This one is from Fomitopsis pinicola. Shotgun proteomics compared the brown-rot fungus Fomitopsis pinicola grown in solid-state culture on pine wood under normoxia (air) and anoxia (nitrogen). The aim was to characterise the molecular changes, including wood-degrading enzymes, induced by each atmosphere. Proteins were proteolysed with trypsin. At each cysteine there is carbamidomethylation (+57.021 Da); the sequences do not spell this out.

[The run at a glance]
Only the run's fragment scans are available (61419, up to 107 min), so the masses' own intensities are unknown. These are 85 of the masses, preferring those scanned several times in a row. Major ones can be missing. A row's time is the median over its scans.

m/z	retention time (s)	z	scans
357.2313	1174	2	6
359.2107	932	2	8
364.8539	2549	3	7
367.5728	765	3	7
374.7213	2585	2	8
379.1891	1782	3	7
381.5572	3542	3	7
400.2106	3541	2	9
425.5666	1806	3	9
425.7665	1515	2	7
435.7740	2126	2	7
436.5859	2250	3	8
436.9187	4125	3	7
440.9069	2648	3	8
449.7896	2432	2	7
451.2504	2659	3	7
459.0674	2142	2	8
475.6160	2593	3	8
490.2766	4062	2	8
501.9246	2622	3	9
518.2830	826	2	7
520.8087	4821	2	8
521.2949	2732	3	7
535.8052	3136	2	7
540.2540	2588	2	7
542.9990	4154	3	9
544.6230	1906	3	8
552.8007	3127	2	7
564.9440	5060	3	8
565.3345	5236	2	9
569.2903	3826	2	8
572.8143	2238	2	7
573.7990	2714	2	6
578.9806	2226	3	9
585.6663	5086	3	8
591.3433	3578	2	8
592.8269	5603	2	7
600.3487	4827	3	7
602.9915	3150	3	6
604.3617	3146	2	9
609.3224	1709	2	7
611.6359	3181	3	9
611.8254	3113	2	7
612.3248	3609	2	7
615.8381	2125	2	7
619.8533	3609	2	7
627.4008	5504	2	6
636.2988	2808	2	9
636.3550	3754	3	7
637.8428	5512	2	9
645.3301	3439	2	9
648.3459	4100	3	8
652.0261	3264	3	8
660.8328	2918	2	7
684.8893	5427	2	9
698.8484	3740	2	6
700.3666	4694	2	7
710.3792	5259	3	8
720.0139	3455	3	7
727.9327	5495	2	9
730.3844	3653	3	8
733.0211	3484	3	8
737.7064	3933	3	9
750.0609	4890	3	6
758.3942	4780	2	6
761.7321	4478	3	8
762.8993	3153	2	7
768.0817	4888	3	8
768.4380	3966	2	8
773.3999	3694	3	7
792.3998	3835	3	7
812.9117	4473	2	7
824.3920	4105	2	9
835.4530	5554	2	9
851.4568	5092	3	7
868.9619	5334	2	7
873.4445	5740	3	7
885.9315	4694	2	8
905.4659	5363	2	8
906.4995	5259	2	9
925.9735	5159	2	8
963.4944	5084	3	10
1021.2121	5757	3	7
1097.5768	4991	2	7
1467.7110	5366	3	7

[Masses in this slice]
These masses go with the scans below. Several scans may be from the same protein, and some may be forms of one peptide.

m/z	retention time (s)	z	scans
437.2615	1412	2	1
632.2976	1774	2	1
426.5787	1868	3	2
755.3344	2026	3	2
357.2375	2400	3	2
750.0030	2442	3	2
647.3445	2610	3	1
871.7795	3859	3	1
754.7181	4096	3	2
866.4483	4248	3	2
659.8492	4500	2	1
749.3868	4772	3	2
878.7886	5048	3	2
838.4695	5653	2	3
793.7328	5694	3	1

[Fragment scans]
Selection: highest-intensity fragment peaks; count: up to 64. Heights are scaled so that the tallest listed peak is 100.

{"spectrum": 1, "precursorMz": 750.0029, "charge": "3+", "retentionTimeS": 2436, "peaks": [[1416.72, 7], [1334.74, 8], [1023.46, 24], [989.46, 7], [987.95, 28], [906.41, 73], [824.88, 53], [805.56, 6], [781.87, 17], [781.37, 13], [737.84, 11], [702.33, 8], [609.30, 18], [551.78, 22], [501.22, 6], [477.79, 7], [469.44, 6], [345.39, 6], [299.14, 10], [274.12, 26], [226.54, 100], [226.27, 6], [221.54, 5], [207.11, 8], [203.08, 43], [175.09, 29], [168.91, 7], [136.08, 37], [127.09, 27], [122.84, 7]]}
Matches: {"AMAYYSSAADDEITNRENAR": "high"}
Fragment matches: y16++ at 906.41; y15++ at 824.88; b2 at 203.08; immonium Y at 136.08; a2 at 175.09; y17++ at 987.95; b3 at 274.12; y18++ at 1023.46; y9++ at 551.78; y10++ at 609.30; y13++ at 737.84; y12++ at 702.33

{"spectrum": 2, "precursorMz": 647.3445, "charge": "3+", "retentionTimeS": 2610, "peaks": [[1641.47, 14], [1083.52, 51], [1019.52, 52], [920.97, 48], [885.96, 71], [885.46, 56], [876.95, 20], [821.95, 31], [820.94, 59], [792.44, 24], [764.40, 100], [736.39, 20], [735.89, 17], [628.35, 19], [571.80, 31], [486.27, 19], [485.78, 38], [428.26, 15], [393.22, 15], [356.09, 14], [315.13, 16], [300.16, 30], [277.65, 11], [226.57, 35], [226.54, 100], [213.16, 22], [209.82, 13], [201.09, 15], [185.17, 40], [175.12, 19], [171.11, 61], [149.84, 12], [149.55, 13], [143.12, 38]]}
Matches: {"VAELGSQIGDDRPISQVR": "very high"}
Fragment matches: y14++ at 764.40; y16++ isotope at 885.96; b2 at 171.11; y15++ at 820.94; y16++ at 885.46; y17++ at 920.97; a2 at 143.12; y8++ at 485.78; y10++ at 571.80; b3 at 300.16; y16-NH3++ at 876.95; y13++ isotope at 736.39; y11++ at 628.35; y1 at 175.12; y13++ at 735.89; y7++ at 428.26; internal AE at 201.09

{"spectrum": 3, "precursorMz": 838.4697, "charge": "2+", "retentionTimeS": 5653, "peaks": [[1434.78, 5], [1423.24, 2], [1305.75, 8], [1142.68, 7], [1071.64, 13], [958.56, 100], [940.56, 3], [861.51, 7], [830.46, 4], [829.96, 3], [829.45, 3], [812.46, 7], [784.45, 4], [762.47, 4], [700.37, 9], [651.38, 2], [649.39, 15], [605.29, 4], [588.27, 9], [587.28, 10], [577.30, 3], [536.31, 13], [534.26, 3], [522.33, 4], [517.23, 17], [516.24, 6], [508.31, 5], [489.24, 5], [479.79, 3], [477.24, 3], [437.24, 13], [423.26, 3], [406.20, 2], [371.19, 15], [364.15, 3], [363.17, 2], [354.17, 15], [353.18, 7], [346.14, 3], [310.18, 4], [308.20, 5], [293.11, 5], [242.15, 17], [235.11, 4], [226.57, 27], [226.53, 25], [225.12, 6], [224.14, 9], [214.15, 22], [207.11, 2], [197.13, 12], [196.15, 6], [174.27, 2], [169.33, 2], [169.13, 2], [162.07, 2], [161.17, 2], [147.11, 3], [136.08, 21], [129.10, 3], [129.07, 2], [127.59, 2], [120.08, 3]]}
Matches: {"QLEYALPPLEVLYK": "very high"}
Fragment matches: y8 at 958.56; a2 at 214.15; immonium Y at 136.08; b2 at 242.15; b4-NH3 at 517.23; internal PPLEVL at 649.39; b3-NH3 at 354.17; b3 at 371.19; internal PPLEV at 536.31; internal PPLE at 437.24; y9 at 1071.64; b5-H2O at 587.28; b5-NH3 at 588.27; b2-H2O at 224.14; b6-H2O at 700.37; y11 at 1305.75; y7 at 861.51; y10 at 1142.68; b3-H2O at 353.18; b2-NH3 at 225.12; b4-H2O at 516.24; y12 at 1434.78; internal LPP at 308.20; internal EY at 293.11; y2 at 310.18; b5 at 605.29; y4 at 522.33; internal YA at 235.11; parent-NH3++ isotope at 830.46; y3 at 423.26; internal EYA at 364.15; parent-NH3++ at 829.96; y8-H2O at 940.56; internal LEYA at 477.24; b4 at 534.26; internal EYA-H2O at 346.14; y8++ at 479.79; parent-H2O++ at 829.45; a5 at 577.30; y1 at 147.11; y1-H2O at 129.10; internal YA-CO at 207.11; internal LEY at 406.20

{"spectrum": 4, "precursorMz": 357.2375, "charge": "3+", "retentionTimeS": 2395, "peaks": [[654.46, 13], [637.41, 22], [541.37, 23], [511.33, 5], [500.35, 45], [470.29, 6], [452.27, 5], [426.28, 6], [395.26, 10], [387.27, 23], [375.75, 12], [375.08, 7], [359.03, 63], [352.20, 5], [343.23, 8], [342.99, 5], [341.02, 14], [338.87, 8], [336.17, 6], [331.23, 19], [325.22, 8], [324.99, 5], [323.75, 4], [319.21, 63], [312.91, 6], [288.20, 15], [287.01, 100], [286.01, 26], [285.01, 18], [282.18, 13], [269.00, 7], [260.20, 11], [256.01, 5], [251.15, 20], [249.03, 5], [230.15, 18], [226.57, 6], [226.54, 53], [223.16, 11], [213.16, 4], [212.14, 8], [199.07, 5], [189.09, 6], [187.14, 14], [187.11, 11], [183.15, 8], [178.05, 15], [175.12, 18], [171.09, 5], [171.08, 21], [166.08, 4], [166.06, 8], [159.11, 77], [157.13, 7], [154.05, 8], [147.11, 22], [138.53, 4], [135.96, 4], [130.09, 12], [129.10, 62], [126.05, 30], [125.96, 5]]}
Matches: {"SVTKLPIALK": "very high"}
Fragment matches: a2 at 159.11; y1-H2O at 129.10; y5 at 541.37; y1 at 147.11; y3 at 331.23; y6 at 654.46; y1-NH3 at 130.09; b2 at 187.11; y2 at 260.20; b5-H2O at 511.33

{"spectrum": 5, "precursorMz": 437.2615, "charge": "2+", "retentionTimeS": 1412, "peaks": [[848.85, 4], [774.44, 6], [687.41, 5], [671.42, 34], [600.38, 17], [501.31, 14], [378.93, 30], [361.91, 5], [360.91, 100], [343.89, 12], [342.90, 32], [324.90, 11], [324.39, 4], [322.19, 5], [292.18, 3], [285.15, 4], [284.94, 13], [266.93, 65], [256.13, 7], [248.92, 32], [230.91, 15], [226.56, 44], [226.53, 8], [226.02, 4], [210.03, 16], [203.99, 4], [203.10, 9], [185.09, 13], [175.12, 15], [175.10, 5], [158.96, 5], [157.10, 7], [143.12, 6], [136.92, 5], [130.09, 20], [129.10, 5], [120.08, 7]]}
Matches: {"VTATKPTR": "high"}
Fragment matches: y1 at 175.12; b5 at 501.31; y7 at 774.44

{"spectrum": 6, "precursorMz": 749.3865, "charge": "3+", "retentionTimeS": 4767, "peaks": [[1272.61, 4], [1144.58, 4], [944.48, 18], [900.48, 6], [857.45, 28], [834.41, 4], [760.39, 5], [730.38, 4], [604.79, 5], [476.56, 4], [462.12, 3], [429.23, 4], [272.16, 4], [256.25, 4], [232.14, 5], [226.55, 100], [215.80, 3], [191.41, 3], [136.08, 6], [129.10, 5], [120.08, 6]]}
Matches: {"TGIIQMVSSNASLSPSQIAEGR": "high"}
Fragment matches: y8 at 857.45; y9 at 944.48; y2 at 232.14; y7 at 760.39; b3 at 272.16; y8++ at 429.23

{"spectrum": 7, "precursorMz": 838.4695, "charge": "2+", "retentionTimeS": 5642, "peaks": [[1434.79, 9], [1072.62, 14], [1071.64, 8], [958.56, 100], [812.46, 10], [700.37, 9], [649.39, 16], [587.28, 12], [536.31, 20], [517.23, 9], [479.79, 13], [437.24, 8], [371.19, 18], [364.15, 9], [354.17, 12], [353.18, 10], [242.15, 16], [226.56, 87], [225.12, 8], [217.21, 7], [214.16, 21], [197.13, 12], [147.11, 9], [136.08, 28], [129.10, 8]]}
Same precursor as scan 3 and at about the same time. The peaks in common include that scan's b2, b3, y1, y8, y8++, y9 and y12.
Matches: {"QLEYALPPLEVLYK": "high"}
Fragment matches: y8 at 958.56; immonium Y at 136.08; a2 at 214.16; internal PPLEV at 536.31; b3 at 371.19; internal PPLEVL at 649.39; b2 at 242.15; y8++ at 479.79; b3-NH3 at 354.17; b5-H2O at 587.28; b3-H2O at 353.18; y12 at 1434.79; y1 at 147.11; b6-H2O at 700.37; internal EYA at 364.15; b4-NH3 at 517.23; y9 at 1071.64; y1-H2O at 129.10; internal PPLE at 437.24; b2-NH3 at 225.12

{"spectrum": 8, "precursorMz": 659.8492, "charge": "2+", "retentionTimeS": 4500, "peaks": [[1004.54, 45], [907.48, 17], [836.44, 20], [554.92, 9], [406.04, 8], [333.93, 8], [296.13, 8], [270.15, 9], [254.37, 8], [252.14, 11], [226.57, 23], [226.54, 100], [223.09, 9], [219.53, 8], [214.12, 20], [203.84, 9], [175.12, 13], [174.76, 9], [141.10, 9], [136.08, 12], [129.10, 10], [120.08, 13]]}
Matches: {"VNTPAFLNWTR": "very high"}
Fragment matches: y8 at 1004.54; b2 at 214.12; y6 at 836.44; y7 at 907.48; immonium F at 120.08; y1 at 175.12

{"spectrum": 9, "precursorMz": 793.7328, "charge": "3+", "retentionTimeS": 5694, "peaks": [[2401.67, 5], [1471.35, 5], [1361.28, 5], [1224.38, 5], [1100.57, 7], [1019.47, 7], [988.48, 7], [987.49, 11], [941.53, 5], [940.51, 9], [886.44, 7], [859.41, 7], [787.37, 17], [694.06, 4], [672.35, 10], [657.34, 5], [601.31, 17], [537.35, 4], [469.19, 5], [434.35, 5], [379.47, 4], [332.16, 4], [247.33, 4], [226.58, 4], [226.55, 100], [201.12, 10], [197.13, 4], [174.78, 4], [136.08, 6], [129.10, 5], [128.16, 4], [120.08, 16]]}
Matches: {"EVEELGYQAIFLTVDAPASGNR": "high"}
Fragment matches: y6 at 601.31; y8 at 787.37; immonium F at 120.08; y10 at 987.49; y7 at 672.35; a2 at 201.12; y11 at 1100.57; b9 at 1019.47; y9 at 886.44; immonium Y at 136.08; b4-H2O at 469.19

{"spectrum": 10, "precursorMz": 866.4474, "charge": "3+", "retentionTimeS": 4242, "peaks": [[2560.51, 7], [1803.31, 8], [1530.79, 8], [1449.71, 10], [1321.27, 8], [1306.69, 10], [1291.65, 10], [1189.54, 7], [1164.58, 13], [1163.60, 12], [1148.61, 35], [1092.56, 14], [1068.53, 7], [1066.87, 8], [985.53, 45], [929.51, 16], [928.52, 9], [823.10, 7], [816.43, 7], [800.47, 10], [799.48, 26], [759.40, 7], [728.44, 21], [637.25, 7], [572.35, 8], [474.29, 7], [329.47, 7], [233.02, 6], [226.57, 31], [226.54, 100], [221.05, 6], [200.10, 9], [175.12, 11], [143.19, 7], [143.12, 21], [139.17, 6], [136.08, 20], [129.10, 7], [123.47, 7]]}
Matches: {"AVGMGRPFLYAQSAYGEAGVVQAVR": "very high"}
Fragment matches: y10 at 985.53; y11 at 1148.61; y8 at 799.48; a2 at 143.12; y7 at 728.44; immonium Y at 136.08; b9 at 929.51; b10 at 1092.56; b11 at 1163.60; y1 at 175.12; b14 at 1449.71; y13 at 1306.69; b12 at 1291.65; y9 at 928.52; internal AQ at 200.10; y5 at 572.35; b8 at 816.43

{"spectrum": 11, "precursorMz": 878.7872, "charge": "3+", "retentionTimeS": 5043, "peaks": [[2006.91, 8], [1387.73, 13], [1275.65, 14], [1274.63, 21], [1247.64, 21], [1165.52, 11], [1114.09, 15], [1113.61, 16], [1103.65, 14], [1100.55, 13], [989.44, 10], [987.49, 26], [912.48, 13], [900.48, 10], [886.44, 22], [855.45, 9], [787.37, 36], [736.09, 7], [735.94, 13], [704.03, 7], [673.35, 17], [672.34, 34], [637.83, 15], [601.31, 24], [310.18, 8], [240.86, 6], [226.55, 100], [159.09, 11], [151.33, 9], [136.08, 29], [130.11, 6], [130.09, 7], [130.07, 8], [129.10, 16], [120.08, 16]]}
Against scan 9, this peptide measures about 255.16 Da heavier. The peaks in common include that scan's y6, y7, y8, y9, y10 and y11. Moved by the same mass: scan 9's b9 to 1274.63 (b11 here).
Matches: {"VREVEELGYQAIFLTVDAPASGNR": "high"}
Fragment matches: y8 at 787.37; y7 at 672.34; immonium Y at 136.08; y10 at 987.49; y6 at 601.31; y9 at 886.44; y12 at 1247.64; b11 at 1274.63; b2-NH3++ at 120.08; b11++ at 637.83; b8 at 912.48; y11 at 1100.55; b12 at 1387.73; b7 at 855.45

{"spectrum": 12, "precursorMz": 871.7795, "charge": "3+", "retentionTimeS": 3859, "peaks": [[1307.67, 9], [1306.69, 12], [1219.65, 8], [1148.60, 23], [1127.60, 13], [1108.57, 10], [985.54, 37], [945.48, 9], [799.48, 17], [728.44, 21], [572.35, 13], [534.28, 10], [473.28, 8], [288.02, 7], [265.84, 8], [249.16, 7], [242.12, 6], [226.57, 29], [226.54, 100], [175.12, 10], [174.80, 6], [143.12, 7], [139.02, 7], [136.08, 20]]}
Compared with scan 10, this peptide measures about 16.00 Da heavier. Recurring here: that scan's y1, y5, y7, y8, y10, y11 and y13. Shifted by that mass: scan 10's b10 to 1108.57, b12 to 1307.67.
Matches: {"AVGM(+15.99)GRPFLYAQSAYGEAGVVQAVR": "high"}
Fragment matches: y10 at 985.54; y11 at 1148.60; y7 at 728.44; immonium Y at 136.08; y8 at 799.48; y5 at 572.35; y13 at 1306.69; b10 at 1108.57; y1 at 175.12; b12 at 1307.67; y4 at 473.28; y12 at 1219.65; a2 at 143.12

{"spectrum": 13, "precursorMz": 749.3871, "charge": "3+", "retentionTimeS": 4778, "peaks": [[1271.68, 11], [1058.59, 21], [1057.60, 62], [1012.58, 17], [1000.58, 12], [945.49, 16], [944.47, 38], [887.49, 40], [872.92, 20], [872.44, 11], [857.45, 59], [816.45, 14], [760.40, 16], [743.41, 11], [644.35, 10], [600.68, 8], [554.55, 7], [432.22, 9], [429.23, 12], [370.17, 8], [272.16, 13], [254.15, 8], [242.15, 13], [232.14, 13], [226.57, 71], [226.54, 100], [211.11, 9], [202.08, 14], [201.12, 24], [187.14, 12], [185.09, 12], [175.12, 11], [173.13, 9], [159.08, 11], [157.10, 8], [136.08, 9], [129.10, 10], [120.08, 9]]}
The same precursor as scan 6 and at about the same time. Shared peaks include scan 6's b3, y2, y7, y8, y8++ and y9.
Matches: {"TGIIQMVSSNASLSPSQIAEGR": "high"}
Fragment matches: y8 at 857.45; y9 at 944.47; y7 at 760.40; b3 at 272.16; y2 at 232.14; y8++ at 429.23; b2 at 159.08; y1 at 175.12; b7 at 743.41; b6 at 644.35; y4 at 432.22; b3-H2O at 254.15

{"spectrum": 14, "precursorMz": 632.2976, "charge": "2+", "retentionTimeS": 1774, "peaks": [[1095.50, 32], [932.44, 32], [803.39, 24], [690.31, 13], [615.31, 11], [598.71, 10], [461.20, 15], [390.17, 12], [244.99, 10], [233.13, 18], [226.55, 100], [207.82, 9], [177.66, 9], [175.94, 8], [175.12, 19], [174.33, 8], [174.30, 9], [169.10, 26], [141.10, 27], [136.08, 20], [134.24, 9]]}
Matches: {"APYELEEQER": "very high"}
Fragment matches: y8 at 1095.50; y7 at 932.44; a2 at 141.10; b2 at 169.10; y6 at 803.39; immonium Y at 136.08; y1 at 175.12; b4 at 461.20; y5 at 690.31

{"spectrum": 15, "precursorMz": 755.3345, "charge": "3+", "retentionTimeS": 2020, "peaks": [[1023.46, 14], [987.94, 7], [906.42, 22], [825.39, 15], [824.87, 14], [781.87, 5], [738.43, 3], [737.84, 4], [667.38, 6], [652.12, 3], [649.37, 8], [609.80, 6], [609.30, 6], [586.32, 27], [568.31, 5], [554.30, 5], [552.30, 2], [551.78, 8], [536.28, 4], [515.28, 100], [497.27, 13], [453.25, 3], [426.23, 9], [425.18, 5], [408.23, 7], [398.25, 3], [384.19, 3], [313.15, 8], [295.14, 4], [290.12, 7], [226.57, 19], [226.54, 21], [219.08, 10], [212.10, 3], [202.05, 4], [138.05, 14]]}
Compared with scan 1, this peptide measures about 15.99 Da heavier. The peaks in common include scan 1's y9++, y10++, y13++, y15++, y16++, y17++ and y18++. Moved by the same mass: scan 1's b2 to 219.08, b3 to 290.12.
Matches: {"AM(+15.99)AYYSSAADDEITNRENAR": "high"}
Fragment matches: y16++ at 906.42; y18++ at 1023.46; y15++ at 824.87; b2 at 219.08; y9++ at 551.78; b3 at 290.12; y17++ at 987.94; y10++ isotope at 609.80; y10++ at 609.30; y13++ at 737.84

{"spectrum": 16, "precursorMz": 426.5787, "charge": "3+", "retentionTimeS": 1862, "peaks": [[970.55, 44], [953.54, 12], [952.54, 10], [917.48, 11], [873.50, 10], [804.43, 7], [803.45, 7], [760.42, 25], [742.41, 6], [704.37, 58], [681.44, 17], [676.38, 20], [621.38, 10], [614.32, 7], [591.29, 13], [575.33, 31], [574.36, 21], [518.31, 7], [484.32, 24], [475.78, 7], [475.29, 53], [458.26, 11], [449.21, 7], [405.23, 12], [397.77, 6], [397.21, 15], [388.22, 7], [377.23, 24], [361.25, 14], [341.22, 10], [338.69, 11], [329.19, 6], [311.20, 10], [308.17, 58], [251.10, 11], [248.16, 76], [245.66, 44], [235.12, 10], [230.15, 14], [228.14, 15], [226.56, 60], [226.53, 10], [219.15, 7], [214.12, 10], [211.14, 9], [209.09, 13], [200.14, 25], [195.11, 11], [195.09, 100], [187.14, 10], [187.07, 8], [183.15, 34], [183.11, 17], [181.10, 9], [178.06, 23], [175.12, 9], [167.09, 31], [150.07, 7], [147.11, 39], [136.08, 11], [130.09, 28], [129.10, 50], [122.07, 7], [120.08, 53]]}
Matches: {"LGHPLGEVNITK": "very high"}
Fragment matches: internal GH at 195.09; y2 at 248.16; b7 at 704.37; b3 at 308.17; y4 at 475.29; y1-H2O at 129.10; y9 at 970.55; y1 at 147.11; internal PL-CO at 183.15; internal GH-CO at 167.09; b6 at 575.33; y1-NH3 at 130.09; y7 at 760.42; internal NI-CO at 200.14; a4 at 377.23; y5 at 574.36; a7 at 676.38; internal PLGE at 397.21; internal NI at 228.14; y3 at 361.25; y2-H2O at 230.15; y9-NH3 at 953.54; b4 at 405.23; y4-NH3 at 458.26; b9 at 917.48; internal VN at 214.12; internal HP at 235.12; y9-H2O at 952.54; y8 at 873.50; internal PL at 211.14; internal GE at 187.07; b5 at 518.31; b8 at 803.45; y7-H2O at 742.41

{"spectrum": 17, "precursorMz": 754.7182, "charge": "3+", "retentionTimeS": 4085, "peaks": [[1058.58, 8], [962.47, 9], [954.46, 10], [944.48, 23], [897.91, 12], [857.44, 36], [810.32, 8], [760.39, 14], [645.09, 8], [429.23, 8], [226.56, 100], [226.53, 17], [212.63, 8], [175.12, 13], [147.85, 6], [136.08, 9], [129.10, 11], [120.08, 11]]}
Compared with scan 13, this peptide measures about 15.99 Da heavier. Recurring here: scan 13's y1, y7, y8, y8++ and y9.
Matches: {"TGIIQM(+15.99)VSSNASLSPSQIAEGR": "low"}
Fragment matches: y8 at 857.44; y9 at 944.48; y7 at 760.39; y1 at 175.12; y8++ at 429.23

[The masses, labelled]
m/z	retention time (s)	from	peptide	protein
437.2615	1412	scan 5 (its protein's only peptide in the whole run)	VTATKPTR	Tc1-like transposase DDE domain-containing protein (S8DHS9) (rests on one peptide)
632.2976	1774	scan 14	APYELEEQER	L-lactate dehydrogenase (cytochrome) (S8EGK0)
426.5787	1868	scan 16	LGHPLGEVNITK	L-lactate dehydrogenase (cytochrome) (S8EGK0)
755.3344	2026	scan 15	AM(+15.99)AYYSSAADDEITNRENAR	L-lactate dehydrogenase (cytochrome) (S8EGK0)
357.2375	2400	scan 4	SVTKLPIALK	L-lactate dehydrogenase (cytochrome) (S8EGK0)
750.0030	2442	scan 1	AMAYYSSAADDEITNRENAR	L-lactate dehydrogenase (cytochrome) (S8EGK0)
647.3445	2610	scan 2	VAELGSQIGDDRPISQVR	Pre-mRNA processing factor 4 (PRP4)-like domain-containing protein (S8FR69)
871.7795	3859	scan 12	AVGM(+15.99)GRPFLYAQSAYGEAGVVQAVR	L-lactate dehydrogenase (cytochrome) (S8EGK0)
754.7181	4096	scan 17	TGIIQM(+15.99)VSSNASLSPSQIAEGR (uncertain)	L-lactate dehydrogenase (cytochrome) (S8EGK0), if the peptide is right
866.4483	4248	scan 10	AVGMGRPFLYAQSAYGEAGVVQAVR	L-lactate dehydrogenase (cytochrome) (S8EGK0)
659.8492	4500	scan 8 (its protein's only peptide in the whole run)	VNTPAFLNWTR	EthD domain-containing protein (S8EE78) (rests on one peptide)
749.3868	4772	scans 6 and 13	TGIIQMVSSNASLSPSQIAEGR	L-lactate dehydrogenase (cytochrome) (S8EGK0)
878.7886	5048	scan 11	VREVEELGYQAIFLTVDAPASGNR	L-lactate dehydrogenase (cytochrome) (S8EGK0)
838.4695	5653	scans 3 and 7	QLEYALPPLEVLYK	L-lactate dehydrogenase (cytochrome) (S8EGK0)
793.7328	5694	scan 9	EVEELGYQAIFLTVDAPASGNR	L-lactate dehydrogenase (cytochrome) (S8EGK0)

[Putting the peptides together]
- Scans 1, 3, 4, 6, 7, 9, 10, 11, 12, 13, 14, 15 and 16: 9 peptides of L-lactate dehydrogenase (cytochrome) (FOMPIDRAFT_70027, S8EGK0, Fomitopsis schrenkii). These scans cover residues 19-38, 81-92, 97-118, 141-164, 170-179, 226-235, 263-276 and 312-336 of its 374 residues. Scan 17 may belong here too.